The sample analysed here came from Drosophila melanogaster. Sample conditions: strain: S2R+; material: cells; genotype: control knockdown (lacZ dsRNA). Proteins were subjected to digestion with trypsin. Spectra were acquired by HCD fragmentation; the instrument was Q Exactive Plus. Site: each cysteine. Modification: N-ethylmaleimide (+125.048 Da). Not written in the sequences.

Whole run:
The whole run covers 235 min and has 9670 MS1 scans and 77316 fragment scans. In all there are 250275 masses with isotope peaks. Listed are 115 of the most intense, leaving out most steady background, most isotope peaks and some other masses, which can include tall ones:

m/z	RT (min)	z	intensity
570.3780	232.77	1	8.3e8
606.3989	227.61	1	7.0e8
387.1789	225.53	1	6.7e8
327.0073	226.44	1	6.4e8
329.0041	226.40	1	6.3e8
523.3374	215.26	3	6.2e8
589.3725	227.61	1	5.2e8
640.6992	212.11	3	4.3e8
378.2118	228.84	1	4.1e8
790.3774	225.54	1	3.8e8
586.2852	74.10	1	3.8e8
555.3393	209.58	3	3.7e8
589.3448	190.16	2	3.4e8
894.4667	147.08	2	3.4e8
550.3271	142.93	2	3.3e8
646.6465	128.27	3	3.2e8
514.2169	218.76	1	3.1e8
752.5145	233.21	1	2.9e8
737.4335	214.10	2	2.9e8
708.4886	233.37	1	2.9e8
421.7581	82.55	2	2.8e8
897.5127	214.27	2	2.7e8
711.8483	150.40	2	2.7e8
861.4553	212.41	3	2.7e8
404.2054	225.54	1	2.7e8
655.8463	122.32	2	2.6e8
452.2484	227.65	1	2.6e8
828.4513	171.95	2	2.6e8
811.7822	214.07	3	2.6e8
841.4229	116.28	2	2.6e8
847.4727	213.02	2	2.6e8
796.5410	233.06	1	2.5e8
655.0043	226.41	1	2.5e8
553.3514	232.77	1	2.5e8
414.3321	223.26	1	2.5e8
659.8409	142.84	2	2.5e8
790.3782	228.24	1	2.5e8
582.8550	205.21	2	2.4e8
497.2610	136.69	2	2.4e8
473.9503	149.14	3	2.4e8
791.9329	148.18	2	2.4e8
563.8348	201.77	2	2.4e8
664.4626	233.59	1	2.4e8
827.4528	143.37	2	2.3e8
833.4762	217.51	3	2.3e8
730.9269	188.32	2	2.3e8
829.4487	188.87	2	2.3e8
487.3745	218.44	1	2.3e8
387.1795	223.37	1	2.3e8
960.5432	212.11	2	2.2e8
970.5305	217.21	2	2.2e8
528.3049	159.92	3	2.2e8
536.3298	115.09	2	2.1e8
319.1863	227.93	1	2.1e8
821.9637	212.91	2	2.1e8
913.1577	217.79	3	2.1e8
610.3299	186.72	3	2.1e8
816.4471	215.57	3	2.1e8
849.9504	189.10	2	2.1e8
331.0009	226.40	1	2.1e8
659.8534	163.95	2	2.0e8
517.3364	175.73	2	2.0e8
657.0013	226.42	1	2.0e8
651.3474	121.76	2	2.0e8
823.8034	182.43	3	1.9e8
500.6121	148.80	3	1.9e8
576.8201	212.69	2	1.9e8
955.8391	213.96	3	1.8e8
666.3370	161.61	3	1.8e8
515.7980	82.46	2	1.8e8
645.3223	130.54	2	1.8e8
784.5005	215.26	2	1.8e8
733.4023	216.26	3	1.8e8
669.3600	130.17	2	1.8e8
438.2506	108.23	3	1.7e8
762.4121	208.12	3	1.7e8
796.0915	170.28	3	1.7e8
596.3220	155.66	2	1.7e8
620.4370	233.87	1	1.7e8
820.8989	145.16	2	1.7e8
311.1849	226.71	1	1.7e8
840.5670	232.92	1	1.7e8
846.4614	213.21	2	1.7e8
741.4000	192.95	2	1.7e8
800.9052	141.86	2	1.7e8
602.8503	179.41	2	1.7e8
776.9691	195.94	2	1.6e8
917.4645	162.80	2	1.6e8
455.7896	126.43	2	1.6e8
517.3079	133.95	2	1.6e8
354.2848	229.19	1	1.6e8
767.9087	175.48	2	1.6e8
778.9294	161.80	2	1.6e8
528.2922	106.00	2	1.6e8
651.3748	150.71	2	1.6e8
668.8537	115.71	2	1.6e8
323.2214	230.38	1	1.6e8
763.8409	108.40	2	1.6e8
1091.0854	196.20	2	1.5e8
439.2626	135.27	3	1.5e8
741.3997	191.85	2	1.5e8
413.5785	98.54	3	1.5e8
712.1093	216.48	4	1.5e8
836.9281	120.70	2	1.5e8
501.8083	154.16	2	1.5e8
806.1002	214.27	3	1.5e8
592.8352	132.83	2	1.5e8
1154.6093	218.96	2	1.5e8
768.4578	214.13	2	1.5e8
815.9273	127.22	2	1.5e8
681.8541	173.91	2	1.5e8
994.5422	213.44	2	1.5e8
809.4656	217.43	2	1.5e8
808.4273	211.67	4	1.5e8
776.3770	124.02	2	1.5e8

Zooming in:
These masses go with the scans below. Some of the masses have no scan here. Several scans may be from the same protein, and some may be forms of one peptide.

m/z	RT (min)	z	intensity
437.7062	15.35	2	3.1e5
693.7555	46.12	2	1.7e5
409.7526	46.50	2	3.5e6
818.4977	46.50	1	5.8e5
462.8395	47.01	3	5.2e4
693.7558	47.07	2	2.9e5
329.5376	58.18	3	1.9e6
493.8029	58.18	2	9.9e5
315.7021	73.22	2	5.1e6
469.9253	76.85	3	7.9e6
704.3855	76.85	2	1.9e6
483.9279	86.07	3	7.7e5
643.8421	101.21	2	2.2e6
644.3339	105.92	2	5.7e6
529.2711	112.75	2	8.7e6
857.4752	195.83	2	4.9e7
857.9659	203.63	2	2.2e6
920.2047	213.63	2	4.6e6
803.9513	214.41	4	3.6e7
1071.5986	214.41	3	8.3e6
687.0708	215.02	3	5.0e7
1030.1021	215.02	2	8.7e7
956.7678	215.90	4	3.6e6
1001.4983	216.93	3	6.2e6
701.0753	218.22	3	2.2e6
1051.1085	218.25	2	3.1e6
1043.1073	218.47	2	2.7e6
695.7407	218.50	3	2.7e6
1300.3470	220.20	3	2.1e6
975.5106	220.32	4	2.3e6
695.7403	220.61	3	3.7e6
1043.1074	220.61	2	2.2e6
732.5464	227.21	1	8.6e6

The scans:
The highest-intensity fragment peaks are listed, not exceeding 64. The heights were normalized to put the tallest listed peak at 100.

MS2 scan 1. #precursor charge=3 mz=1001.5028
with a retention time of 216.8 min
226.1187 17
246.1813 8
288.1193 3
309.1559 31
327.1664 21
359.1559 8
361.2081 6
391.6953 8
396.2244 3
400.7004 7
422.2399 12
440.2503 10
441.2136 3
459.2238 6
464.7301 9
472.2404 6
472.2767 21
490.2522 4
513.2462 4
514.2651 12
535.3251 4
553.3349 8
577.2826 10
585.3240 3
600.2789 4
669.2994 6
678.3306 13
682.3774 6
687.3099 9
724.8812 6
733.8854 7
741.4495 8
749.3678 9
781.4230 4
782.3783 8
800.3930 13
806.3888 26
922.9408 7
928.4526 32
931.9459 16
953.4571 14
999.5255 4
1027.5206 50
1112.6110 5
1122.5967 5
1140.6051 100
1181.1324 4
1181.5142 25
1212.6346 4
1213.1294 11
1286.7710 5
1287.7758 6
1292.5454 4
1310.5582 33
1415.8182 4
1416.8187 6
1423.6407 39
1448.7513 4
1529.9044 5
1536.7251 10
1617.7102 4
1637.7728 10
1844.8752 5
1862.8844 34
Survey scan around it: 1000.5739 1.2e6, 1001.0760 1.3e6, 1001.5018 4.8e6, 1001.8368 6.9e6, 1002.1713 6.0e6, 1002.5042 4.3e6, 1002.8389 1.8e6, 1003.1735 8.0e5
Best candidate: HFDLSSIQVLPQTIIECFGATSEDVK (confident)
Protein: Cullin-associated NEDD8-dissociated protein 1 (Cand1, Q9VKY2)
Fragment matches: 246.1813 (y2) | 361.2081 (y3) | 490.2522 (y4) | 577.2826 (y5) | 678.3306 (y6) | 749.3678 (y7) | 806.3888 (y8) | 953.4571 (y9) | 1181.5142 (y10) | 1310.5582 (y11) | 1423.6407 (y12) | 1536.7251 (y13) | 1637.7728 (y14) | 1862.8844 (y16) | 931.9459 (y16++) | 513.2462 (b4) | 600.2789 (b5) | 687.3099 (b6) | 800.3930 (b7) | 400.7004 (b7++) | 928.4526 (b8) | 464.7301 (b8++) | 1027.5206 (b9) | 514.2651 (b9++) | 1140.6051 (b10) | 733.8854 (b13++) | 472.2404 (y4-H2O) | 1292.5454 (y11-H2O) | 1844.8752 (y16-H2O) | 922.9408 (y16-H2O++) | 669.2994 (b6-H2O) | 782.3783 (b7-H2O) | 391.6953 (b7-H2O++) | 1122.5967 (b10-H2O) | 1448.7513 (b13-H2O) | 724.8812 (b13-H2O++) | 781.4230 (b14-H2O++) | 999.5255 (a9) | 1112.6110 (a10) | 226.1187 (internal PQ) | 309.1559 (internal PQT-H2O) | 327.1664 (internal PQT) | 440.2503 (internal LPQT) | 553.3349 (internal PQTII) | 682.3774 (internal PQTIIE)
Looks chimeric with: DTAALLEGYVLIGLVPVEK (2+), giving 288.1193 (b3) | 359.1559 (b4) | 472.2767 (y4) | 585.3240 (b6) | 741.4495 (y7) | 1286.7710 (y12) | 1415.8182 (y13)

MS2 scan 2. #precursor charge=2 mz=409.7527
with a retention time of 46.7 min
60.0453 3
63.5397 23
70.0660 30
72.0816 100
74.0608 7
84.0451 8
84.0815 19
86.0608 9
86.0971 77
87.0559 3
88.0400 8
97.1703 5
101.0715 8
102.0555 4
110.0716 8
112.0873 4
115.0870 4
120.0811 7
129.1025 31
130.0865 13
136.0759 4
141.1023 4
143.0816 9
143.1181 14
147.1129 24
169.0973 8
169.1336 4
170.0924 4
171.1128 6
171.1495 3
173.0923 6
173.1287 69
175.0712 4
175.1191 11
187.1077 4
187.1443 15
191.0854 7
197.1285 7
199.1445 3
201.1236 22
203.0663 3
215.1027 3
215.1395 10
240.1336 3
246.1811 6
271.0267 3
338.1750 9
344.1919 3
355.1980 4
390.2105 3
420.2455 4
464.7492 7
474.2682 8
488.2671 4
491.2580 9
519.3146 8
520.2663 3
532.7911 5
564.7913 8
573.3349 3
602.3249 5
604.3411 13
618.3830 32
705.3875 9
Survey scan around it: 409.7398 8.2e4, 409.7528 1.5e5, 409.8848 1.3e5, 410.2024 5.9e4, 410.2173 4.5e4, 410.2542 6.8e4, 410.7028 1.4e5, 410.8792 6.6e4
Best candidate: TVVVSSVK (confident)
Protein: Cullin-associated NEDD8-dissociated protein 1 (Cand1, Q9VKY2)
Fragment matches: 147.1129 (y1) | 246.1811 (y2) | 420.2455 (y4) | 519.3146 (y5) | 618.3830 (y6) | 201.1236 (b2) | 129.1025 (y1-H2O) | 130.0865 (y1-NH3) | 74.0608 (a1) | 173.1287 (a2) | 60.0453 (S immonium) | 72.0816 (V immonium) | 84.0815 (K-NH3 immonium)

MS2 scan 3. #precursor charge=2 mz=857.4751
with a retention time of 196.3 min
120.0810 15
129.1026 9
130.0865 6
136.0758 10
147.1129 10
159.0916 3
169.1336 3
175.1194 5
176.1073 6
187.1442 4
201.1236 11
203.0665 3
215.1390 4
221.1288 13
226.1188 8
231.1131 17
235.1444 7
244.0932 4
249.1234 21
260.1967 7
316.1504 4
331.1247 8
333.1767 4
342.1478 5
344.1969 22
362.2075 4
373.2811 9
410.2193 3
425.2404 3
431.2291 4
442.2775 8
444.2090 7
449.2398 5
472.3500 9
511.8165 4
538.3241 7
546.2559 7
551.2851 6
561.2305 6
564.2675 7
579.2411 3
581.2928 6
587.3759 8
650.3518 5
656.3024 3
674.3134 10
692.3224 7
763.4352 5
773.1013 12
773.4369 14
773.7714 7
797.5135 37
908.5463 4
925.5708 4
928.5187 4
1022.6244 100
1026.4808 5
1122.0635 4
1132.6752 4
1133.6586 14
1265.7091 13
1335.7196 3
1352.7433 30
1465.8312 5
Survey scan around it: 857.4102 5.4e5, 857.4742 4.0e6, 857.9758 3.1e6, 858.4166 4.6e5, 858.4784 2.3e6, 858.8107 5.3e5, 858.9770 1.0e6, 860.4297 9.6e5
Best candidate: FTISDQPQPIDVLLK (confident)
Protein: Cullin-associated NEDD8-dissociated protein 1 (Cand1, Q9VKY2)
Fragment matches: 147.1129 (y1) | 260.1967 (y2) | 373.2811 (y3) | 472.3500 (y4) | 587.3759 (y5) | 797.5135 (y7) | 925.5708 (y8) | 1022.6244 (y9) | 511.8165 (y9++) | 1265.7091 (y11) | 1352.7433 (y12) | 1465.8312 (y13) | 249.1234 (b2) | 362.2075 (b3) | 449.2398 (b4) | 564.2675 (b5) | 692.3224 (b6) | 129.1026 (y1-H2O) | 130.0865 (y1-NH3) | 908.5463 (y8-NH3) | 1132.6752 (y10-H2O) | 1133.6586 (y10-NH3) | 1335.7196 (y12-NH3) | 231.1131 (b2-H2O) | 344.1969 (b3-H2O) | 431.2291 (b4-H2O) | 546.2559 (b5-H2O) | 674.3134 (b6-H2O) | 221.1288 (a2) | 187.1442 (internal TI-CO) | 201.1236 (internal IS) | 203.0665 (internal SD) | 215.1390 (internal TI) | 226.1188 (internal QP) | 244.0932 (internal DQ) | 316.1504 (internal ISD) | 331.1247 (internal SDQ) | 425.2404 (internal PIDV) | 444.2090 (internal ISDQ) | 538.3241 (internal PIDVL) | 551.2851 (internal PQPID) | 650.3518 (internal PQPIDV) | 120.0810 (F immonium)

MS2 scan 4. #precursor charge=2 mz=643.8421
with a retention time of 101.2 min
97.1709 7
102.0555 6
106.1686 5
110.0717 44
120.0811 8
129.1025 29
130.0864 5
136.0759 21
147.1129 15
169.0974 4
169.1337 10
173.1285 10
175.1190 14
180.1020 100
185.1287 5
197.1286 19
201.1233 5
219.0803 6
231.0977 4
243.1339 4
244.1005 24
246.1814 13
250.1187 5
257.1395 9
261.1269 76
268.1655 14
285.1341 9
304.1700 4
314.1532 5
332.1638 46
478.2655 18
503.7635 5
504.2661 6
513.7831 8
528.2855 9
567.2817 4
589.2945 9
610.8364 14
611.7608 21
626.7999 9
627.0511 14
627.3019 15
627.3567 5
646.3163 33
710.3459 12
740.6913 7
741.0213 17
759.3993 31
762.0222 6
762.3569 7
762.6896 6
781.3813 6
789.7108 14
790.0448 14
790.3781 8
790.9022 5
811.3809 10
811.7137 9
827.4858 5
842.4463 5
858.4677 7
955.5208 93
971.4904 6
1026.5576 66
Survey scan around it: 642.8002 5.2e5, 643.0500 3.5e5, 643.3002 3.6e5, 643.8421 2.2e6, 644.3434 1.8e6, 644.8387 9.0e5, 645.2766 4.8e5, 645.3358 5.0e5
Best candidate: LM[Oxidation]APVLGGNGDVK (confident)
Protein: Cullin-associated NEDD8-dissociated protein 1 (Cand1, Q9VKY2)
Fragment matches: 147.1129 (y1) | 246.1814 (y2) | 589.2945 (y6) | 646.3163 (y7) | 759.3993 (y8) | 858.4677 (y9) | 955.5208 (y10) | 478.2655 (y10++) | 1026.5576 (y11) | 513.7831 (y11++) | 261.1269 (b2) | 332.1638 (b3) | 528.2855 (b5) | 129.1025 (y1-H2O) | 130.0864 (y1-NH3) | 197.1286 (b2-CH4SO) | 268.1655 (b3-CH4SO) | 314.1532 (b3-H2O) | 304.1700 (a3) | 169.0974 (internal AP) | 219.0803 (internal M[Oxidation]A)

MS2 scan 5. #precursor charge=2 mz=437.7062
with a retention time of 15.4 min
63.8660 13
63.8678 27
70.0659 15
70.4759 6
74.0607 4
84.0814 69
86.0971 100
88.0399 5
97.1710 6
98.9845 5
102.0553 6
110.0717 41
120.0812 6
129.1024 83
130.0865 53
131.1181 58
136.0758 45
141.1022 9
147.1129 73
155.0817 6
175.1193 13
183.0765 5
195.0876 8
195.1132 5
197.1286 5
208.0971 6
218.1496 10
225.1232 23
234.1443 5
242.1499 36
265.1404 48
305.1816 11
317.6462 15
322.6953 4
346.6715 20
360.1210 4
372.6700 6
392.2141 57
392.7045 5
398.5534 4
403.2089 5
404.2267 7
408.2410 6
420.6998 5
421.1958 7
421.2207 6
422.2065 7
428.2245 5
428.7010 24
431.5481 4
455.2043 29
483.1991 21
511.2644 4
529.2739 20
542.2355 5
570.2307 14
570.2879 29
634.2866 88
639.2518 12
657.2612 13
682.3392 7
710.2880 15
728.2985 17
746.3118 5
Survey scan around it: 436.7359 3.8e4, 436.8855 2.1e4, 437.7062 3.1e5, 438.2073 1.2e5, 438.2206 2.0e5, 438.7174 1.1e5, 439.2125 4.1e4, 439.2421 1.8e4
Best candidate: [Gln->pyro-Glu]-QAYHSSAK (confident)
Protein: Cullin-associated NEDD8-dissociated protein 1 (Cand1, Q9VKY2)
Fragment matches: 147.1129 (y1) | 218.1496 (y2) | 305.1816 (y3) | 392.2141 (y4) | 529.2739 (y5) | 265.1404 (y5++) | 346.6715 (y6++) | 183.0765 (b2) | 483.1991 (b4) | 570.2307 (b5) | 657.2612 (b6) | 728.2985 (b7) | 129.1024 (y1-H2O) | 130.0865 (y1-NH3) | 511.2644 (y5-H2O) | 639.2518 (b6-H2O) | 710.2880 (b7-H2O) | 155.0817 (a2) | 455.2043 (a4) | 542.2355 (a5) | 428.7010 (p-H2O++) | 84.0814 (K-NH3 immonium) | 110.0717 (H immonium) | 136.0758 (Y immonium)

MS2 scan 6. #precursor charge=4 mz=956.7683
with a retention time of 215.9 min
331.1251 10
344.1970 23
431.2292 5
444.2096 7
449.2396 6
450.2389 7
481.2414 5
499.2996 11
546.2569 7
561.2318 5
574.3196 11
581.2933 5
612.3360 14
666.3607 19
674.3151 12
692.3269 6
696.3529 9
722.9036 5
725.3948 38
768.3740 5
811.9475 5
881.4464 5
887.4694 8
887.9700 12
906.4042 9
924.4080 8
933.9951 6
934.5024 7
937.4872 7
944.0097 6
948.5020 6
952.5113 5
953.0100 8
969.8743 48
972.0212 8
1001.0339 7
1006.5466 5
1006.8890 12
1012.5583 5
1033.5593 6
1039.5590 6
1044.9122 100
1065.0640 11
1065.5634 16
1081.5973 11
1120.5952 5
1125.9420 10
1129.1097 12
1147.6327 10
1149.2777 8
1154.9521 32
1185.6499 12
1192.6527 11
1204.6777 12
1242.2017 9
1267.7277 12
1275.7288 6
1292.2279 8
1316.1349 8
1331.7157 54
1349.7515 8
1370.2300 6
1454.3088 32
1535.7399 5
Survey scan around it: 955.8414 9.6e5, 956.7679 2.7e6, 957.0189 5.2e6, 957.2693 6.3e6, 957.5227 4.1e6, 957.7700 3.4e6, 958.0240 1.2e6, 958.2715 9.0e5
Best candidate: FTISDQPQPIDVLLKQNIGEFLFALRDPEPQVR (probable)
Protein: Cullin-associated NEDD8-dissociated protein 1 (Cand1, Q9VKY2)
Fragment matches: 499.2996 (y4) | 725.3948 (y6) | 887.4694 (y15++) | 944.0097 (y16++) | 1001.0339 (y17++) | 1065.0640 (y18++) | 1129.1097 (y19++) | 1185.6499 (y20++) | 1242.2017 (y21++) | 1454.3088 (y25++) | 969.8743 (y25+++) | 1012.5583 (y26+++) | 1044.9122 (y27+++) | 1125.9420 (y29+++) | 1154.9521 (y30+++) | 1192.6527 (y31+++) | 449.2396 (b4) | 692.3269 (b6) | 1120.5952 (y19-NH3++) | 344.1970 (b3-H2O) | 431.2292 (b4-H2O) | 546.2569 (b5-H2O) | 674.3151 (b6-H2O) | 952.5113 (p-NH3++++) | 331.1251 (internal SDQ) | 444.2096 (internal ISDQ) | 887.9700 (y15++ isotope) | 1065.5634 (y18++ isotope)

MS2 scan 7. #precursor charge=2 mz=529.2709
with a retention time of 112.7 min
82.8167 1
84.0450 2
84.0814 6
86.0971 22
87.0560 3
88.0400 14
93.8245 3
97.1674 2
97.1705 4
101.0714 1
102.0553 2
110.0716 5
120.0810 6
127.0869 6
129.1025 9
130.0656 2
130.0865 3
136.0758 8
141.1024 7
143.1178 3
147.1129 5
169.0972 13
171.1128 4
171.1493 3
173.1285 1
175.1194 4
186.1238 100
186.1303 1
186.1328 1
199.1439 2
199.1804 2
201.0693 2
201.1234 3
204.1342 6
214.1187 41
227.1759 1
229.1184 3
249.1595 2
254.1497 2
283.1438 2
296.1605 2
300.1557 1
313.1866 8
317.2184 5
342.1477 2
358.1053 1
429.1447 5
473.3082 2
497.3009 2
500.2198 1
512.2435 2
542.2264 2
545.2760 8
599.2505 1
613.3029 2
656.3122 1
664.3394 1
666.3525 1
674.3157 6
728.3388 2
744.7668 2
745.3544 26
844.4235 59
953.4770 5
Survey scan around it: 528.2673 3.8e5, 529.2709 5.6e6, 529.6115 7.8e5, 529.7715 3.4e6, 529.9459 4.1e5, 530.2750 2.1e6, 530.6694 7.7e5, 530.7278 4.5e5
Best candidate: NVVAECLGK (confident)
Protein: Cullin-associated NEDD8-dissociated protein 1 (Cand1, Q9VKY2)
Fragment matches: 147.1129 (y1) | 204.1342 (y2) | 317.2184 (y3) | 545.2760 (y4) | 674.3157 (y5) | 745.3544 (y6) | 844.4235 (y7) | 214.1187 (b2) | 313.1866 (b3) | 129.1025 (y1-H2O) | 130.0865 (y1-NH3) | 656.3122 (y5-H2O) | 296.1605 (b3-NH3) | 87.0560 (a1) | 186.1238 (a2) | 143.1178 (internal VA-CO) | 171.1128 (internal VA) | 171.1493 (internal VV-CO) | 199.1439 (internal VV) | 300.1557 (internal VAE) | 342.1477 (internal CL) | 358.1053 (internal EC) | 429.1447 (internal AEC) | 542.2264 (internal AECL) | 84.0450 (E-H2O immonium) | 84.0814 (K-NH3 immonium) | 86.0971 (L/I immonium) | 102.0553 (E immonium)

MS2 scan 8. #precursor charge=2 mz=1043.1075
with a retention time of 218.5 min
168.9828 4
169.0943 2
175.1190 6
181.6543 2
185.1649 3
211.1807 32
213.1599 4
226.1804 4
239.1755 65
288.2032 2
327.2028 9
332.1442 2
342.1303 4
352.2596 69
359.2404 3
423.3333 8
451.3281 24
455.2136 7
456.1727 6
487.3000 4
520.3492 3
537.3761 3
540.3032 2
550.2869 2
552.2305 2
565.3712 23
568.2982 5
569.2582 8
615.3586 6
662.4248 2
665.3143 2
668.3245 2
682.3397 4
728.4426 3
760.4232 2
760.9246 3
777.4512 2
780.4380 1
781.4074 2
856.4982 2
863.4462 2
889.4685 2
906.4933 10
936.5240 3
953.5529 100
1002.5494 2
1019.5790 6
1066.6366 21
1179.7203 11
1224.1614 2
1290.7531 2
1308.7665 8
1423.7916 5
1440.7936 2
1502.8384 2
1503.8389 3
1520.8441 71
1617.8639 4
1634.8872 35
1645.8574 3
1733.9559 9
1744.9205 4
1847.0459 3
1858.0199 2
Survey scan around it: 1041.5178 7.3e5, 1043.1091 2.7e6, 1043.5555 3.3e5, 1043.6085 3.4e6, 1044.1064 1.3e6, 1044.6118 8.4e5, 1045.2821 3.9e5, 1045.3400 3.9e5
Best candidate: [Delta:H(2)C(2)]-LVLVNPDELLPQLQQALR (probable)
Protein: Cullin-associated NEDD8-dissociated protein 1 (Cand1, Q9VKY2)
Fragment matches: 175.1190 (y1) | 288.2032 (y2) | 359.2404 (y3) | 487.3000 (y4) | 615.3586 (y5) | 728.4426 (y6) | 856.4982 (y7) | 953.5529 (y8) | 1066.6366 (y9) | 1179.7203 (y10) | 1308.7665 (y11) | 1423.7916 (y12) | 1520.8441 (y13) | 760.9246 (y13++) | 1634.8872 (y14) | 1733.9559 (y15) | 1847.0459 (y16) | 239.1755 (b2) | 352.2596 (b3) | 451.3281 (b4) | 565.3712 (b5) | 662.4248 (b6) | 777.4512 (b7) | 906.4933 (b8) | 1019.5790 (b9) | 936.5240 (y8-NH3) | 1290.7531 (y11-H2O) | 1502.8384 (y13-H2O) | 1617.8639 (y14-NH3) | 760.4232 (b7-NH3) | 889.4685 (b8-NH3) | 1002.5494 (b9-NH3) | 211.1807 (a2) | 423.3333 (a4) | 537.3761 (a5) | 185.1649 (internal VL-CO) | 213.1599 (internal VL) | 327.2028 (internal LVN) | 342.1303 (internal PDE) | 455.2136 (internal PDEL) | 456.1727 (internal NPDE) | 568.2982 (internal PDELL) | 1503.8389 (y13-H2O isotope)

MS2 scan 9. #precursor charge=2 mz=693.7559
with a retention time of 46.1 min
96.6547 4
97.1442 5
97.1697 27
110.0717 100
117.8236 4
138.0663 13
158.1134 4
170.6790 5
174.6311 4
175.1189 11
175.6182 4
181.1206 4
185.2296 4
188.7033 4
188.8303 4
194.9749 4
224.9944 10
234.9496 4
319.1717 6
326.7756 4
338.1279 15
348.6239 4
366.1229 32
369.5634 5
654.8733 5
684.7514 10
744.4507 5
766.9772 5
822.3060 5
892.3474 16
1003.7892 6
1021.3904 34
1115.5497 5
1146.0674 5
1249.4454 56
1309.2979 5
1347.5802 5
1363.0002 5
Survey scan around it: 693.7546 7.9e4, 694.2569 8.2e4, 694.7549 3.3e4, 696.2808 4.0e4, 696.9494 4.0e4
Best candidate: HCECSEEGSR (confident)
Protein: Cullin-associated NEDD8-dissociated protein 1 (Cand1, Q9VKY2)
Fragment matches: 175.1189 (y1) | 319.1717 (y3) | 892.3474 (y7) | 1021.3904 (y8) | 1249.4454 (y9) | 366.1229 (b2) | 338.1279 (a2) | 684.7514 (p-H2O++) | 110.0717 (H immonium)

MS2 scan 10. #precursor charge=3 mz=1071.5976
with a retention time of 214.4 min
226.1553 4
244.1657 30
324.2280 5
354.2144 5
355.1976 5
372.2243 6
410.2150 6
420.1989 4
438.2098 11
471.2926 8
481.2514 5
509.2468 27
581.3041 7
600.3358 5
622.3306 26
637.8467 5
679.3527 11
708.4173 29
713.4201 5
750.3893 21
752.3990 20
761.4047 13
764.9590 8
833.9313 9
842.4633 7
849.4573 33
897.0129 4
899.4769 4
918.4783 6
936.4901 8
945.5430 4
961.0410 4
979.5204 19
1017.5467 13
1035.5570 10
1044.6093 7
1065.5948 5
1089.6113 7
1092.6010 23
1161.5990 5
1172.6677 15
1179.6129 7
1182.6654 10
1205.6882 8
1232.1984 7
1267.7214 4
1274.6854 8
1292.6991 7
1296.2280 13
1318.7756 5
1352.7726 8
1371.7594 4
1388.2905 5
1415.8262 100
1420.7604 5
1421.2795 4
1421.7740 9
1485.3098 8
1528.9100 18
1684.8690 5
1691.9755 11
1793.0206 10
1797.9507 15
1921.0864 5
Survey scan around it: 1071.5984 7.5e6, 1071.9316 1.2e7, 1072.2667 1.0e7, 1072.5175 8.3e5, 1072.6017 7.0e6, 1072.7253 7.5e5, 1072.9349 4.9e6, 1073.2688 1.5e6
Best candidate: AAASHALGAVSVGSLQTYLPLILHEIEVQPK (confident)
Protein: Cullin-associated NEDD8-dissociated protein 1 (Cand1, Q9VKY2)
Fragment matches: 244.1657 (y2) | 372.2243 (y3) | 471.2926 (y4) | 600.3358 (y5) | 713.4201 (y6) | 842.4633 (y7) | 979.5204 (y8) | 1205.6882 (y10) | 1318.7756 (y11) | 1415.8262 (y12) | 708.4173 (y12++) | 1528.9100 (y13) | 764.9590 (y13++) | 1691.9755 (y14) | 1793.0206 (y15) | 897.0129 (y15++) | 1921.0864 (y16) | 961.0410 (y16++) | 1089.6113 (y19++) | 1182.6654 (y21++) | 1232.1984 (y22++) | 1267.7214 (y23++) | 1296.2280 (y24++) | 1352.7726 (y25++) | 1388.2905 (y26++) | 438.2098 (b5) | 509.2468 (b6) | 622.3306 (b7) | 679.3527 (b8) | 750.3893 (b9) | 849.4573 (b10) | 936.4901 (b11) | 1035.5570 (b12) | 1179.6129 (b14) | 1292.6991 (b15) | 1420.7604 (b16) | 761.4047 (b17++) | 1684.8690 (b18) | 1797.9507 (b19) | 899.4769 (b19++) | 1421.2795 (b28++) | 1485.3098 (b29++) | 226.1553 (y2-H2O) | 354.2144 (y3-H2O) | 355.1976 (y3-NH3) | 420.1989 (b5-H2O) | 918.4783 (b11-H2O) | 1017.5467 (b12-H2O) | 1161.5990 (b14-H2O) | 581.3041 (b14-H2O++) | 1274.6854 (b15-H2O) | 637.8467 (b15-H2O++) | 752.3990 (b17-H2O++) | 833.9313 (b18-H2O++) | 410.2150 (a5) | 481.2514 (a6) | 1065.5948 (p-H2O+++) | 324.2280 (internal LPL) | 1421.7740 (b28++ isotope)

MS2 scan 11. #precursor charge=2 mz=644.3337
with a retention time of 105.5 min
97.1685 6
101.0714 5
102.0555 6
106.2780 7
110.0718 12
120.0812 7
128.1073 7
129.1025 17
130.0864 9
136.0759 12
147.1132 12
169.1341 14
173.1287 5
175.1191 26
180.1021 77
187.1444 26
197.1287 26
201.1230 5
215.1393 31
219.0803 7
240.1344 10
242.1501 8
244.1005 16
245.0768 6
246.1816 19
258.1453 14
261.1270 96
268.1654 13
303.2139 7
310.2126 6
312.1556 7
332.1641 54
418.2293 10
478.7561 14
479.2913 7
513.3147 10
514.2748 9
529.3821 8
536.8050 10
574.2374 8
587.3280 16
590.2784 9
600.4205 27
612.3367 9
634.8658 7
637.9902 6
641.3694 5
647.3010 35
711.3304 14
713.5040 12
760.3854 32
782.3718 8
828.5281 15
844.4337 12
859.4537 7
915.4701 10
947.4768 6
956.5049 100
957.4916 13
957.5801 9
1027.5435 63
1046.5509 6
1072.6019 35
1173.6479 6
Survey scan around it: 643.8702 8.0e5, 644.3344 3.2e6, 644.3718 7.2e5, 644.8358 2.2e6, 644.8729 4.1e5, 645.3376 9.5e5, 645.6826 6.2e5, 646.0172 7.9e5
Against scan 4, this peptide measures about 0.98 Da heavier. Recurring here: that scan's b2, b3, y1 and y2. Shifted by that mass: that scan's y6 to 590.2784, y7 to 647.3010, y8 to 760.3854, y9 to 859.4537, y10 to 956.5049.
Best candidate: LM[Oxidation]APVLGGN[Deamidated]GDVK (probable)
Protein: Cullin-associated NEDD8-dissociated protein 1 (Cand1, Q9VKY2)
Fragment matches: 147.1132 (y1) | 246.1816 (y2) | 418.2293 (y4) | 590.2784 (y6) | 647.3010 (y7) | 760.3854 (y8) | 859.4537 (y9) | 956.5049 (y10) | 478.7561 (y10++) | 1027.5435 (y11) | 514.2748 (y11++) | 261.1270 (b2) | 332.1641 (b3) | 641.3694 (b6) | 129.1025 (y1-H2O) | 130.0864 (y1-NH3) | 197.1287 (b2-CH4SO) | 268.1654 (b3-CH4SO) | 612.3367 (p-CH4SO++) | 219.0803 (internal M[Oxidation]A) | 310.2126 (internal PVL)

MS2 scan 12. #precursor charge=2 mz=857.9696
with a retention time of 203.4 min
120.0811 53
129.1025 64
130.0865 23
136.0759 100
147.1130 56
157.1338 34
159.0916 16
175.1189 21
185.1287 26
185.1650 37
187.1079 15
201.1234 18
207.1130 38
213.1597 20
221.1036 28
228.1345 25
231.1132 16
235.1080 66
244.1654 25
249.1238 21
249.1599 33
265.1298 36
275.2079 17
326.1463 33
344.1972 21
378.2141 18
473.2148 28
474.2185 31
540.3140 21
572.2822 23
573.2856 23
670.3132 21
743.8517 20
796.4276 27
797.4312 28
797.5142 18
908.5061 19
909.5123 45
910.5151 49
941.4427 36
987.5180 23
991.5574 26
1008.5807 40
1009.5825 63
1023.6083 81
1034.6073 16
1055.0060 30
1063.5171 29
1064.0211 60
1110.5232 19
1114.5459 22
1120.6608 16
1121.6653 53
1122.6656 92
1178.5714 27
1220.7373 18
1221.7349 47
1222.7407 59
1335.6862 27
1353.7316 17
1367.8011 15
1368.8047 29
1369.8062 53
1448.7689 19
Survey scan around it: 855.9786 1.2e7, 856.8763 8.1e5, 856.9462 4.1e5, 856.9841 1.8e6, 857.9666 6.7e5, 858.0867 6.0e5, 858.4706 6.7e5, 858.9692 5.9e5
Against scan 3, this peptide measures about 0.99 Da heavier. The peaks in common include scan 3's b2, y1 and y7. Shifted by that mass: scan 3's y9 to 1023.6083, y12 to 1353.7316.
Best candidate: FTISDQPQ[Deamidated]PIDVLLK (likely)
Protein: Cullin-associated NEDD8-dissociated protein 1 (Cand1, Q9VKY2), if the peptide is right
Fragment matches: 147.1130 (y1) | 797.5142 (y7) | 1023.6083 (y9) | 1353.7316 (y12) | 249.1238 (b2) | 129.1025 (y1-H2O) | 130.0865 (y1-NH3) | 231.1132 (b2-H2O) | 344.1972 (b3-H2O) | 120.0811 (F immonium)

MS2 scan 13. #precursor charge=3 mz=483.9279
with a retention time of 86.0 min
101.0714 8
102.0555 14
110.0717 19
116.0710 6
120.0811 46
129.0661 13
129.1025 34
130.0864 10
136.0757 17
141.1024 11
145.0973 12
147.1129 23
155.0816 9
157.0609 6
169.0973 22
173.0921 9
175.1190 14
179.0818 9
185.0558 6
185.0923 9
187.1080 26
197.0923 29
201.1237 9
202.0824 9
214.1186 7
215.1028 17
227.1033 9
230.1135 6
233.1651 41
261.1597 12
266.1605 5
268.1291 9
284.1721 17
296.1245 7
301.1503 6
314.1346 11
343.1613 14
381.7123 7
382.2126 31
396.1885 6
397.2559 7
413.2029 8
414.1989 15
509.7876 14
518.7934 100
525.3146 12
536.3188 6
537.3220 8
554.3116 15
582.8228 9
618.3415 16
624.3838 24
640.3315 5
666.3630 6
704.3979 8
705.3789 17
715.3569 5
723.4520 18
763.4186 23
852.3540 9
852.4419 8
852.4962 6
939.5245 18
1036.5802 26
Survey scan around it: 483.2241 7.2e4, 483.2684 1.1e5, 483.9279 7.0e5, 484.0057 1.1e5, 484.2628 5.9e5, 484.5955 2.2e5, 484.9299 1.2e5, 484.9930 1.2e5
Best candidate: [Acetyl]-ATAGAPSEVVQLHK (likely)
Protein: Cullin-associated NEDD8-dissociated protein 1 (Cand1, Q9VKY2), if the peptide is right
Fragment matches: 147.1129 (y1) | 284.1721 (y2) | 397.2559 (y3) | 525.3146 (y4) | 624.3838 (y5) | 723.4520 (y6) | 852.4962 (y7) | 939.5245 (y8) | 1036.5802 (y9) | 518.7934 (y9++) | 554.3116 (y10++) | 582.8228 (y11++) | 618.3415 (y12++) | 215.1028 (b2) | 343.1613 (b4) | 414.1989 (b5) | 129.1025 (y1-H2O) | 130.0864 (y1-NH3) | 266.1605 (y2-H2O) | 509.7876 (y9-H2O++) | 197.0923 (b2-H2O) | 268.1291 (b3-H2O) | 396.1885 (b5-H2O) | 187.1080 (a2) | 129.0661 (internal AG) | 141.1024 (internal AP-CO) | 145.0973 (internal TA-CO) | 155.0816 (internal TA-H2O) | 169.0973 (internal AP) | 173.0921 (internal TA) | 185.0923 (internal PS) | 230.1135 (internal TAG) | 296.1245 (internal PSE-H2O) | 301.1503 (internal TAGA) | 314.1346 (internal PSE) | 413.2029 (internal PSEV) | 640.3315 (internal PSEVVQ) | 101.0714 (Q immonium) | 102.0555 (E immonium) | 110.0717 (H immonium)

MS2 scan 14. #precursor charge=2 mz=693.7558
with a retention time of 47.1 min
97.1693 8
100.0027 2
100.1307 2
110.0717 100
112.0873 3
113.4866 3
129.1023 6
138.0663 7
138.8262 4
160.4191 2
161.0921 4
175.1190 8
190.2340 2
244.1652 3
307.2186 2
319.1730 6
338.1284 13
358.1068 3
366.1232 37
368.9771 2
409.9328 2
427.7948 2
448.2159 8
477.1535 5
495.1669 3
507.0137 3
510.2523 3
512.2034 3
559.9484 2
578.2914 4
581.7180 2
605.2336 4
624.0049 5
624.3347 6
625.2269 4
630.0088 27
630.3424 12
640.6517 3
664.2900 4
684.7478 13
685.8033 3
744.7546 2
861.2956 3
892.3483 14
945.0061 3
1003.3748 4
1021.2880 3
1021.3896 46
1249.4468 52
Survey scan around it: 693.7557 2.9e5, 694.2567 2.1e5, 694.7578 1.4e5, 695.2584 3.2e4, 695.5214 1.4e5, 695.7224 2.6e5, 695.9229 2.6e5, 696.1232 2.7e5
Same precursor as scan 9. Shared peaks include that scan's b2, y1, y3, y7, y8 and y9.
Best candidate: HCECSEEGSR (confident)
Protein: Cullin-associated NEDD8-dissociated protein 1 (Cand1, Q9VKY2)
Fragment matches: 175.1190 (y1) | 319.1730 (y3) | 448.2159 (y4) | 664.2900 (y6) | 892.3483 (y7) | 1021.3896 (y8) | 1249.4468 (y9) | 625.2269 (y9++) | 366.1232 (b2) | 495.1669 (b3) | 1003.3748 (y8-H2O) | 477.1535 (b3-H2O) | 338.1284 (a2) | 684.7478 (p-H2O++) | 358.1068 (internal CE) | 110.0717 (H immonium) | 112.0873 (R-NH3 immonium)

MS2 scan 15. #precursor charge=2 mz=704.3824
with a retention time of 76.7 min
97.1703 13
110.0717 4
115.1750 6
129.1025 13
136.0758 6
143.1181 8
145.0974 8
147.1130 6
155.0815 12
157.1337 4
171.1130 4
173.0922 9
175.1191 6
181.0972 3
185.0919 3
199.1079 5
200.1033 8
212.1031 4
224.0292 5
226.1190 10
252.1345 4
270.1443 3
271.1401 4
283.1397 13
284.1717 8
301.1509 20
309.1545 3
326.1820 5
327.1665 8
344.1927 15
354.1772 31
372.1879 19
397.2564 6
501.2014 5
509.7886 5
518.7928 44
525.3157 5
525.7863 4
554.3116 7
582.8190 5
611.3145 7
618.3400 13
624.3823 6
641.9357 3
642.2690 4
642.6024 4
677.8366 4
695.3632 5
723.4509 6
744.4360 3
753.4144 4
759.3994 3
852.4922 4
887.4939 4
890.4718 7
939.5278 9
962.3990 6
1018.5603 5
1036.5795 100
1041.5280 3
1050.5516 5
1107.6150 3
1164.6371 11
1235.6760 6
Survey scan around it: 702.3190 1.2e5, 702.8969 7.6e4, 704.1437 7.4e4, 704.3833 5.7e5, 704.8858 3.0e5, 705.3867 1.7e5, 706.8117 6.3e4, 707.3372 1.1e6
Best candidate: ATAGAPSEVVQLHK (confident)
Protein: Cullin-associated NEDD8-dissociated protein 1 (Cand1, Q9VKY2)
Fragment matches: 147.1130 (y1) | 284.1717 (y2) | 397.2564 (y3) | 525.3157 (y4) | 624.3823 (y5) | 723.4509 (y6) | 852.4922 (y7) | 939.5278 (y8) | 1036.5795 (y9) | 518.7928 (y9++) | 1107.6150 (y10) | 554.3116 (y10++) | 1164.6371 (y11) | 582.8190 (y11++) | 1235.6760 (y12) | 618.3400 (y12++) | 173.0922 (b2) | 301.1509 (b4) | 372.1879 (b5) | 129.1025 (y1-H2O) | 1018.5603 (y9-H2O) | 509.7886 (y9-H2O++) | 155.0815 (b2-H2O) | 226.1190 (b3-H2O) | 283.1397 (b4-H2O) | 354.1772 (b5-H2O) | 145.0974 (a2) | 344.1927 (a5) | 185.0919 (internal PS) | 200.1033 (internal AGA) | 110.0717 (H immonium)

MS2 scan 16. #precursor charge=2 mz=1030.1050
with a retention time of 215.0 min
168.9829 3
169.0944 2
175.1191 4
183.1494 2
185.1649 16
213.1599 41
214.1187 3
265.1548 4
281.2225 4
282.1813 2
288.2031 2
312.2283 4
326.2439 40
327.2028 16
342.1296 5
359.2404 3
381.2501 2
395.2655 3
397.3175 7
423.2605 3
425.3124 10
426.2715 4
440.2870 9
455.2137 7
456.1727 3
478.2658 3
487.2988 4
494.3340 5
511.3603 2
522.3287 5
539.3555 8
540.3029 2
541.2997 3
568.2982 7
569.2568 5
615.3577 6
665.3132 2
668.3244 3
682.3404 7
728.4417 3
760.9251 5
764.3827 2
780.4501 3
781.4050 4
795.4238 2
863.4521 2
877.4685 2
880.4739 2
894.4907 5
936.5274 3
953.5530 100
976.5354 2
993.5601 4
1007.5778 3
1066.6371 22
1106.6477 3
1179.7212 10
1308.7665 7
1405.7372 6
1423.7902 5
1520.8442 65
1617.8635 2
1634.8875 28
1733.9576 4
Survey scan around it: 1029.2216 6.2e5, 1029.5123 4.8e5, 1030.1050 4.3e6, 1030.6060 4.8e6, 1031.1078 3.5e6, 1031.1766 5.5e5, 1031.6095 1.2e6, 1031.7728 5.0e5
Relative to scan 8, this peptide measures about 26.01 Da lighter. Shared peaks include that scan's y9, y10, y11, y12, y13, y13++, y14 and y15. Moved by the same mass: that scan's b4 to 425.3124, b5 to 539.3555, b8 to 880.4739, b9 to 993.5601.
Best candidate: LVLVNPDELLPQLQQALR (probable)
Protein: Cullin-associated NEDD8-dissociated protein 1 (Cand1, Q9VKY2)
Fragment matches: 175.1191 (y1) | 288.2031 (y2) | 359.2404 (y3) | 487.2988 (y4) | 615.3577 (y5) | 728.4417 (y6) | 953.5530 (y8) | 1066.6371 (y9) | 1179.7212 (y10) | 1308.7665 (y11) | 1423.7902 (y12) | 1520.8442 (y13) | 760.9251 (y13++) | 1634.8875 (y14) | 1733.9576 (y15) | 213.1599 (b2) | 326.2439 (b3) | 425.3124 (b4) | 539.3555 (b5) | 880.4739 (b8) | 993.5601 (b9) | 1106.6477 (b10) | 936.5274 (y8-NH3) | 1617.8635 (y14-NH3) | 522.3287 (b5-NH3) | 863.4521 (b8-NH3) | 976.5354 (b9-NH3) | 185.1649 (a2) | 397.3175 (a4) | 511.3603 (a5) | 214.1187 (internal VN) | 312.2283 (internal VLV) | 327.2028 (internal LVN) | 342.1296 (internal PDE) | 426.2715 (internal VLVN) | 455.2137 (internal PDEL) | 456.1727 (internal NPDE) | 568.2982 (internal PDELL)

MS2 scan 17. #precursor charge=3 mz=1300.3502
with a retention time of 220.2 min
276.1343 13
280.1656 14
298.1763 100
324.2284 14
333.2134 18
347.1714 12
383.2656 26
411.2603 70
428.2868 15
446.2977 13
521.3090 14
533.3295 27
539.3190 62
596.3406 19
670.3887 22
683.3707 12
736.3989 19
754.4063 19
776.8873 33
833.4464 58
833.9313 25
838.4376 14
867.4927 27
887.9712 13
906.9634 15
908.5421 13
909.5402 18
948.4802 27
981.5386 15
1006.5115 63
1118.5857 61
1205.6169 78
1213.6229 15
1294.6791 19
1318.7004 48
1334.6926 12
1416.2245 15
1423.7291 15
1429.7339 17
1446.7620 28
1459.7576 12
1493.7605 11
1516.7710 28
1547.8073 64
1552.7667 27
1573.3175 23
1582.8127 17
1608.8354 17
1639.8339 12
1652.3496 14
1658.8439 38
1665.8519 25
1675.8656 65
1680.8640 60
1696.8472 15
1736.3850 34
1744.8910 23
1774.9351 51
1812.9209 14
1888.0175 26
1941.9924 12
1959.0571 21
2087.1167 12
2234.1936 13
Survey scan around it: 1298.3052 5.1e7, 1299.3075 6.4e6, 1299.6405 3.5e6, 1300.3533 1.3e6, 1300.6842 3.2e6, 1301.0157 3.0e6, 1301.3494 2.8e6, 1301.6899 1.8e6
Best candidate: SPLLQGSALNCTLELFQALVQTQLSGLDYHSLVSK (probable)
Protein: Cullin-associated NEDD8-dissociated protein 1 (Cand1, Q9VKY2)
Fragment matches: 333.2134 (y3) | 446.2977 (y4) | 533.3295 (y5) | 670.3887 (y6) | 833.4464 (y7) | 948.4802 (y8) | 1118.5857 (y10) | 1205.6169 (y11) | 1318.7004 (y12) | 1446.7620 (y13) | 1547.8073 (y14) | 1675.8656 (y15) | 838.4376 (y15++) | 1774.9351 (y16) | 887.9712 (y16++) | 1888.0175 (y17) | 1959.0571 (y18) | 2087.1167 (y19) | 2234.1936 (y20) | 1459.7576 (y25++) | 1516.7710 (y26++) | 1573.3175 (y27++) | 1608.8354 (y28++) | 1652.3496 (y29++) | 1680.8640 (y30++) | 1744.8910 (y31++) | 298.1763 (b3) | 411.2603 (b4) | 539.3190 (b5) | 596.3406 (b6) | 683.3707 (b7) | 754.4063 (b8) | 867.4927 (b9) | 981.5386 (b10) | 1423.7291 (b13) | 1552.7667 (b14) | 1665.8519 (b15) | 1812.9209 (b16) | 428.2868 (y4-H2O) | 1429.7339 (y13-NH3) | 1658.8439 (y15-NH3) | 1736.3850 (y31-NH3++) | 280.1656 (b3-H2O) | 521.3090 (b5-H2O) | 736.3989 (b8-H2O) | 383.2656 (a4) | 1294.6791 (p-NH3+++) | 276.1343 (internal FQ) | 324.2284 (internal PLL) | 347.1714 (internal FQA)

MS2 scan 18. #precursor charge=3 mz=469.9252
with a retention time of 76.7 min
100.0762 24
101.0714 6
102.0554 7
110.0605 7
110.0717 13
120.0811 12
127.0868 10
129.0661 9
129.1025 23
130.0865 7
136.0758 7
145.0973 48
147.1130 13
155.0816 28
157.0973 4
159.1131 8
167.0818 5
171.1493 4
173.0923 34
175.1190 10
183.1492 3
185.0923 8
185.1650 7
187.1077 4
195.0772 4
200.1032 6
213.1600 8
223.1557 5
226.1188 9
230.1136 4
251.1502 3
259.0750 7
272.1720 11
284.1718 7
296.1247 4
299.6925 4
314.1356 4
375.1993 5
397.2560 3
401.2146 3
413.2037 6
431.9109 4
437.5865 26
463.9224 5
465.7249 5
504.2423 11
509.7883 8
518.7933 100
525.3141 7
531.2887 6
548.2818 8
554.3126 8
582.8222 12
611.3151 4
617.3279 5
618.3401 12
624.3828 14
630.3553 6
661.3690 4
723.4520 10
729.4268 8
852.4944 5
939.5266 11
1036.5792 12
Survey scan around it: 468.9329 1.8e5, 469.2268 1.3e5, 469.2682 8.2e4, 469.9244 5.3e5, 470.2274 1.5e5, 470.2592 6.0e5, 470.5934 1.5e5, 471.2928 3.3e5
Same neutral mass as scan 15, in a different charge state and at about the same time. The peaks in common include that scan's y6, y7, y8, y9, y9++, y10++, y11++ and y12++.
Best candidate: ATAGAPSEVVQLHK (confident)
Protein: Cullin-associated NEDD8-dissociated protein 1 (Cand1, Q9VKY2)
Fragment matches: 147.1130 (y1) | 284.1718 (y2) | 397.2560 (y3) | 525.3141 (y4) | 624.3828 (y5) | 723.4520 (y6) | 852.4944 (y7) | 939.5266 (y8) | 1036.5792 (y9) | 518.7933 (y9++) | 554.3126 (y10++) | 582.8222 (y11++) | 618.3401 (y12++) | 173.0923 (b2) | 129.1025 (y1-H2O) | 130.0865 (y1-NH3) | 509.7883 (y9-H2O++) | 155.0816 (b2-H2O) | 226.1188 (b3-H2O) | 145.0973 (a2) | 463.9224 (p-H2O+++) | 129.0661 (internal AG) | 157.0973 (internal PS-CO) | 167.0818 (internal PS-H2O) | 185.0923 (internal PS) | 200.1032 (internal AGA) | 223.1557 (internal LH-CO) | 230.1136 (internal TAG) | 251.1502 (internal LH) | 296.1247 (internal PSE-H2O) | 314.1356 (internal PSE) | 413.2037 (internal PSEV) | 101.0714 (Q immonium) | 102.0554 (E immonium) | 110.0717 (H immonium)

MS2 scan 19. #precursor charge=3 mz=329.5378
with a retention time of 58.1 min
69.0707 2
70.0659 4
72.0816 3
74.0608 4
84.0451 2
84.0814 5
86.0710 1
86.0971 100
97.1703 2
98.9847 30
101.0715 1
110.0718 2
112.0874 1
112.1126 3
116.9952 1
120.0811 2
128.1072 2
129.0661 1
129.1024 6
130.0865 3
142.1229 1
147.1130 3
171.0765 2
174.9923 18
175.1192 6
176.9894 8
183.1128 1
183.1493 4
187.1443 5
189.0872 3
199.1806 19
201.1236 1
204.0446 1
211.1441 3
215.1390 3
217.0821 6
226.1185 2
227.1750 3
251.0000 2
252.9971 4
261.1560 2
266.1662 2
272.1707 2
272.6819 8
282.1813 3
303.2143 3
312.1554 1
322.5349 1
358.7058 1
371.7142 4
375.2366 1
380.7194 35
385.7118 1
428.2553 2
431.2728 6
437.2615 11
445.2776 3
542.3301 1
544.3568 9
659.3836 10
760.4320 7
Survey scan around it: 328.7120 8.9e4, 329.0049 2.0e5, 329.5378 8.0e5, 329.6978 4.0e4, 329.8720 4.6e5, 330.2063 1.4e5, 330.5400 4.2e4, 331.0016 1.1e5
Best candidate: LITDLQKR (confident)
Protein: Cullin-associated NEDD8-dissociated protein 1 (Cand1, Q9VKY2)
Fragment matches: 175.1192 (y1) | 303.2143 (y2) | 431.2728 (y3) | 544.3568 (y4) | 272.6819 (y4++) | 659.3836 (y5) | 760.4320 (y6) | 380.7194 (y6++) | 437.2615 (y7++) | 227.1750 (b2) | 371.7142 (y6-H2O++) | 428.2553 (y7-H2O++) | 199.1806 (a2) | 187.1443 (internal IT-CO) | 189.0872 (internal TD-CO) | 215.1390 (internal IT) | 217.0821 (internal TD) | 74.0608 (T immonium) | 84.0451 (Q-NH3 immonium) | 84.0814 (K-NH3 immonium) | 86.0971 (L/I immonium) | 101.0715 (Q immonium) | 112.0874 (R-NH3 immonium)

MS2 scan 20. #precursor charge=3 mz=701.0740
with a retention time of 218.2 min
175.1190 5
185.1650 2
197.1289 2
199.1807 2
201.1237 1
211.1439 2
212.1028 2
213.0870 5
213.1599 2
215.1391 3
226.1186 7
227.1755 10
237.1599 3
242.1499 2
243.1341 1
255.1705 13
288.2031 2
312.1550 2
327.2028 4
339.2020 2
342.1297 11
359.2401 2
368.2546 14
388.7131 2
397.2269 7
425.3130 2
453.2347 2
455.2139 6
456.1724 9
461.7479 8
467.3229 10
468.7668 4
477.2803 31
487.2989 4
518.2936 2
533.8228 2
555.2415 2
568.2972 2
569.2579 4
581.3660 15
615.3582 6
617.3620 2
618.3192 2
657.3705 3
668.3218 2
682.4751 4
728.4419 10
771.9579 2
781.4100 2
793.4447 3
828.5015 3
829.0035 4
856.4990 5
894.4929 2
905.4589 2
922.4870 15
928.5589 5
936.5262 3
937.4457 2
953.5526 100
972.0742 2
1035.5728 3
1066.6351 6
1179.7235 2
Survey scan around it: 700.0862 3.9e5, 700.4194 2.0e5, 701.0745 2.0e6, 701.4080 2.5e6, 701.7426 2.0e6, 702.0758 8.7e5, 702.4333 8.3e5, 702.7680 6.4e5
Relative to scan 16, this peptide measures about 42.00 Da heavier. The peaks in common include that scan's y2, y3, y4, y5, y6, y8, y9 and y10. Shifted by that mass: scan 16's b2 to 255.1705, b3 to 368.2546, b4 to 467.3229, b5 to 581.3660, b8 to 922.4870.
Best candidate: [Acetyl]-LVLVNPDELLPQLQQALR (probable)
Protein: Cullin-associated NEDD8-dissociated protein 1 (Cand1, Q9VKY2)
Fragment matches: 175.1190 (y1) | 288.2031 (y2) | 359.2401 (y3) | 487.2989 (y4) | 615.3582 (y5) | 728.4419 (y6) | 856.4990 (y7) | 953.5526 (y8) | 477.2803 (y8++) | 1066.6351 (y9) | 533.8228 (y9++) | 1179.7235 (y10) | 255.1705 (b2) | 368.2546 (b3) | 467.3229 (b4) | 581.3660 (b5) | 793.4447 (b7) | 922.4870 (b8) | 1035.5728 (b9) | 936.5262 (y8-NH3) | 468.7668 (y8-NH3++) | 237.1599 (b2-H2O) | 905.4589 (b8-NH3) | 227.1755 (a2) | 894.4929 (a8) | 185.1650 (internal VL-CO) | 211.1439 (internal LP) | 212.1028 (internal NP) | 213.0870 (internal PD) | 213.1599 (internal VL) | 215.1391 (internal EL-CO) | 226.1186 (internal PQ) | 242.1499 (internal QL) | 243.1341 (internal EL) | 327.2028 (internal LVN) | 339.2020 (internal LPQ) | 342.1297 (internal PDE) | 455.2139 (internal PDEL) | 456.1724 (internal NPDE) | 568.2972 (internal PDELL)

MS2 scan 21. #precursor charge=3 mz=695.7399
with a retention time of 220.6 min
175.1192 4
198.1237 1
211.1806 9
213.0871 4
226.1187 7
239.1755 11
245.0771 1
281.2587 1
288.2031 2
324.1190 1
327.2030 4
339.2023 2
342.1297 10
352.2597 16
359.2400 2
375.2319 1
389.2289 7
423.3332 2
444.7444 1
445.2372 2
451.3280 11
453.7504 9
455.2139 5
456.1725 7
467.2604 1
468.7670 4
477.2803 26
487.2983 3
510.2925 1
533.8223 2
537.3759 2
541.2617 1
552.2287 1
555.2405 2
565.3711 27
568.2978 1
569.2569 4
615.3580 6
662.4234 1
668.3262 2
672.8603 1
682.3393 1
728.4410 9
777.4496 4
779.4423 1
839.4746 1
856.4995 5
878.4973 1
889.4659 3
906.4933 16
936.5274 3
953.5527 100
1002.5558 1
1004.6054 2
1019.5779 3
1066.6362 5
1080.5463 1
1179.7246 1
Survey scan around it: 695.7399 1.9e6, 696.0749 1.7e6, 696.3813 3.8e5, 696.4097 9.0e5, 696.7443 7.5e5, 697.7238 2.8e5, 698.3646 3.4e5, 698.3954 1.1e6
The same neutral mass as scan 8, at another charge, but 2 min later. The peaks in common include scan 8's y3, y4, y5, y6, y7, y8, y9 and y10.
Best candidate: [Delta:H(2)C(2)]-LVLVNPDELLPQLQQALR (probable)
Protein: Cullin-associated NEDD8-dissociated protein 1 (Cand1, Q9VKY2)
Fragment matches: 175.1192 (y1) | 288.2031 (y2) | 359.2400 (y3) | 487.2983 (y4) | 615.3580 (y5) | 728.4410 (y6) | 856.4995 (y7) | 953.5527 (y8) | 477.2803 (y8++) | 1066.6362 (y9) | 533.8223 (y9++) | 1179.7246 (y10) | 239.1755 (b2) | 352.2597 (b3) | 451.3280 (b4) | 565.3711 (b5) | 662.4234 (b6) | 777.4496 (b7) | 906.4933 (b8) | 1019.5779 (b9) | 839.4746 (y7-NH3) | 936.5274 (y8-NH3) | 468.7670 (y8-NH3++) | 889.4659 (b8-NH3) | 1002.5558 (b9-NH3) | 211.1806 (a2) | 423.3332 (a4) | 537.3759 (a5) | 878.4973 (a8) | 198.1237 (internal PQ-CO) | 213.0871 (internal PD) | 226.1187 (internal PQ) | 245.0771 (internal DE) | 324.1190 (internal PDE-H2O) | 327.2030 (internal LVN) | 339.2023 (internal LPQ) | 342.1297 (internal PDE) | 455.2139 (internal PDEL) | 456.1725 (internal NPDE) | 467.2604 (internal PQLQ) | 568.2978 (internal PDELL)

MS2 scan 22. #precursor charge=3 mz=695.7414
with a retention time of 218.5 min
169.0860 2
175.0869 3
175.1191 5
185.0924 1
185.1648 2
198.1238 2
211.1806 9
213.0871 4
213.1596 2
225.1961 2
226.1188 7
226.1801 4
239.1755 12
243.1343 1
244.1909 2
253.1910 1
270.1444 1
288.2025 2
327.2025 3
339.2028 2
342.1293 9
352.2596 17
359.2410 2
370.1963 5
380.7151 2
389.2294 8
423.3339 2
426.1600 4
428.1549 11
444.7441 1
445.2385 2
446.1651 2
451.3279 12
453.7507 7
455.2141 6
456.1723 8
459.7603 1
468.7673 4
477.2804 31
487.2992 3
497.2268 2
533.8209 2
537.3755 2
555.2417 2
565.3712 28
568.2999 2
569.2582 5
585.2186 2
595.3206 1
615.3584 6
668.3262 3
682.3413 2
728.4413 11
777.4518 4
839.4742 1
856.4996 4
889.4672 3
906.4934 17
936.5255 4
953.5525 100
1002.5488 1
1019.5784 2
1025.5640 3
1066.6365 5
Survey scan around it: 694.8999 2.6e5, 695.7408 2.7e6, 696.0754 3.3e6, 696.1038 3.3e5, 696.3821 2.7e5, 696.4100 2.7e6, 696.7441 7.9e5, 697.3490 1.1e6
Same neutral mass as scan 8, in a different charge state and at about the same time. Recurring here: that scan's y2, y3, y4, y5, y6, y7, y8 and y9.
Best candidate: [Delta:H(2)C(2)]-LVLVNPDELLPQLQQALR (probable)
Protein: Cullin-associated NEDD8-dissociated protein 1 (Cand1, Q9VKY2)
Fragment matches: 175.1191 (y1) | 288.2025 (y2) | 359.2410 (y3) | 487.2992 (y4) | 615.3584 (y5) | 728.4413 (y6) | 856.4996 (y7) | 953.5525 (y8) | 477.2804 (y8++) | 1066.6365 (y9) | 533.8209 (y9++) | 239.1755 (b2) | 352.2596 (b3) | 451.3279 (b4) | 565.3712 (b5) | 777.4518 (b7) | 906.4934 (b8) | 1019.5784 (b9) | 839.4742 (y7-NH3) | 936.5255 (y8-NH3) | 468.7673 (y8-NH3++) | 889.4672 (b8-NH3) | 1002.5488 (b9-NH3) | 211.1806 (a2) | 423.3339 (a4) | 537.3755 (a5) | 185.0924 (internal PD-CO) | 185.1648 (internal VL-CO) | 198.1238 (internal PQ-CO) | 213.0871 (internal PD) | 213.1596 (internal VL) | 226.1188 (internal PQ) | 243.1343 (internal EL) | 327.2025 (internal LVN) | 339.2028 (internal LPQ) | 342.1293 (internal PDE) | 455.2141 (internal PDEL) | 456.1723 (internal NPDE) | 568.2999 (internal PDELL) | 595.3206 (internal PQLQQ)

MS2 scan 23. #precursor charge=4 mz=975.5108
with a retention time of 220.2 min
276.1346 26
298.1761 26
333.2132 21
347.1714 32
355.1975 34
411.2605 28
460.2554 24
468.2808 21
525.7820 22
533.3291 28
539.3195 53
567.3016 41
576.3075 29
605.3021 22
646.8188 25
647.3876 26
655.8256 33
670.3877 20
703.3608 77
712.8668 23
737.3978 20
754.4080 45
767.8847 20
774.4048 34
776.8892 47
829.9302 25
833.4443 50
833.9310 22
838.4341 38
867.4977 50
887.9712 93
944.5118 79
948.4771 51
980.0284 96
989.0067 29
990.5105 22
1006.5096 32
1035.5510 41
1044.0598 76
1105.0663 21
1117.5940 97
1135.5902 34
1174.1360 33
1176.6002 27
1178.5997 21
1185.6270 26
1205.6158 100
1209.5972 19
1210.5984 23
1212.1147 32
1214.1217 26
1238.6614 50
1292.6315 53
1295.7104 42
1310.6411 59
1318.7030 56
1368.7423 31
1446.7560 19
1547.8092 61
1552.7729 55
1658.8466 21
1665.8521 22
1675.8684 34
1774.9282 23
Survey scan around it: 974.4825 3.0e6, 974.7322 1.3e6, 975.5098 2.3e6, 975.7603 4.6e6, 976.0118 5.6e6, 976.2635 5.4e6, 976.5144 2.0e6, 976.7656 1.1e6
Same neutral mass as scan 17, in a different charge state and at about the same time. Shared peaks include that scan's y11, y12, y13, y14, y15, y15++, y16 and y16++.
Best candidate: SPLLQGSALNCTLELFQALVQTQLSGLDYHSLVSK (confident)
Protein: Cullin-associated NEDD8-dissociated protein 1 (Cand1, Q9VKY2)
Fragment matches: 333.2132 (y3) | 533.3291 (y5) | 670.3877 (y6) | 833.4443 (y7) | 948.4771 (y8) | 1205.6158 (y11) | 1318.7030 (y12) | 1446.7560 (y13) | 1547.8092 (y14) | 774.4048 (y14++) | 1675.8684 (y15) | 838.4341 (y15++) | 1774.9282 (y16) | 887.9712 (y16++) | 944.5118 (y17++) | 980.0284 (y18++) | 1044.0598 (y19++) | 1117.5940 (y20++) | 1174.1360 (y21++) | 1238.6614 (y22++) | 298.1761 (b3) | 411.2605 (b4) | 539.3195 (b5) | 754.4080 (b8) | 867.4977 (b9) | 1209.5972 (b11) | 1310.6411 (b12) | 1552.7729 (b14) | 1665.8521 (b15) | 1658.8466 (y15-NH3) | 829.9302 (y15-NH3++) | 1035.5510 (y19-NH3++) | 1292.6315 (b12-H2O) | 276.1346 (internal FQ) | 347.1714 (internal FQA) | 460.2554 (internal LFQA) | 1210.5984 (b11 isotope)

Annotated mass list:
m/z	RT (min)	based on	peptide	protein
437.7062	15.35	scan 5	[Gln->pyro-Glu]-QAYHSSAK	Cand1
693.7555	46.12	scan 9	HCECSEEGSR	Cand1
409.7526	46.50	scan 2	TVVVSSVK	Cand1
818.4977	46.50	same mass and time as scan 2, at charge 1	TVVVSSVK	Cand1
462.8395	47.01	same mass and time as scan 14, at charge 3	HCECSEEGSR	Cand1
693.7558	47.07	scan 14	HCECSEEGSR	Cand1
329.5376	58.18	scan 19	LITDLQKR	Cand1
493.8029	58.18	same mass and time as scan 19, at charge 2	LITDLQKR	Cand1
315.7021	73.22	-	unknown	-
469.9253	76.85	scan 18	ATAGAPSEVVQLHK	Cand1
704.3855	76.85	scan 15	ATAGAPSEVVQLHK	Cand1
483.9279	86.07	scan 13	[Acetyl]-ATAGAPSEVVQLHK (uncertain)	Cand1, if the peptide is right
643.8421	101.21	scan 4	LM[Oxidation]APVLGGNGDVK	Cand1
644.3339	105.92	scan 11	LM[Oxidation]APVLGGN[Deamidated]GDVK	Cand1
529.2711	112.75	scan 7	NVVAECLGK	Cand1
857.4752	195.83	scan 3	FTISDQPQPIDVLLK	Cand1
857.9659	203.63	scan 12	FTISDQPQ[Deamidated]PIDVLLK (uncertain)	Cand1, if the peptide is right
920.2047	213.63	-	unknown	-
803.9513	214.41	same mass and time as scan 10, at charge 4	AAASHALGAVSVGSLQTYLPLILHEIEVQPK	Cand1
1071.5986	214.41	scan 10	AAASHALGAVSVGSLQTYLPLILHEIEVQPK	Cand1
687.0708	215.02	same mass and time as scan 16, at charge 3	LVLVNPDELLPQLQQALR	Cand1
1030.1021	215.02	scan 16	LVLVNPDELLPQLQQALR	Cand1
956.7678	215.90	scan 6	FTISDQPQPIDVLLKQNIGEFLFALRDPEPQVR	Cand1
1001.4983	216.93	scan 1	HFDLSSIQVLPQTIIECFGATSEDVK	Cand1
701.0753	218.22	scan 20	[Acetyl]-LVLVNPDELLPQLQQALR	Cand1
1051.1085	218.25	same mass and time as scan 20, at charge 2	[Acetyl]-LVLVNPDELLPQLQQALR	Cand1
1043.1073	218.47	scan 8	[Delta:H(2)C(2)]-LVLVNPDELLPQLQQALR	Cand1
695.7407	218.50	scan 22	[Delta:H(2)C(2)]-LVLVNPDELLPQLQQALR	Cand1
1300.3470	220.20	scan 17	SPLLQGSALNCTLELFQALVQTQLSGLDYHSLVSK	Cand1
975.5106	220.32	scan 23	SPLLQGSALNCTLELFQALVQTQLSGLDYHSLVSK	Cand1
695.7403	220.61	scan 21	[Delta:H(2)C(2)]-LVLVNPDELLPQLQQALR	Cand1
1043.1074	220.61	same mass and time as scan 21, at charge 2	[Delta:H(2)C(2)]-LVLVNPDELLPQLQQALR	Cand1
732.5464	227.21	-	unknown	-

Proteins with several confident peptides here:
- Scans 1, 2, 3, 4, 5, 6, 7, 8, 9, 10, 11, 14, 15, 16, 17, 18, 19, 20, 21, 22 and 23: 13 peptides of Cullin-associated NEDD8-dissociated protein 1 (Cand1, Q9VKY2). These scans cover residues 743-790, 793-814, 834-841, 859-915, 955-991 and 999-1039 of its 1248 residues. Scans 12 and 13 may belong here too.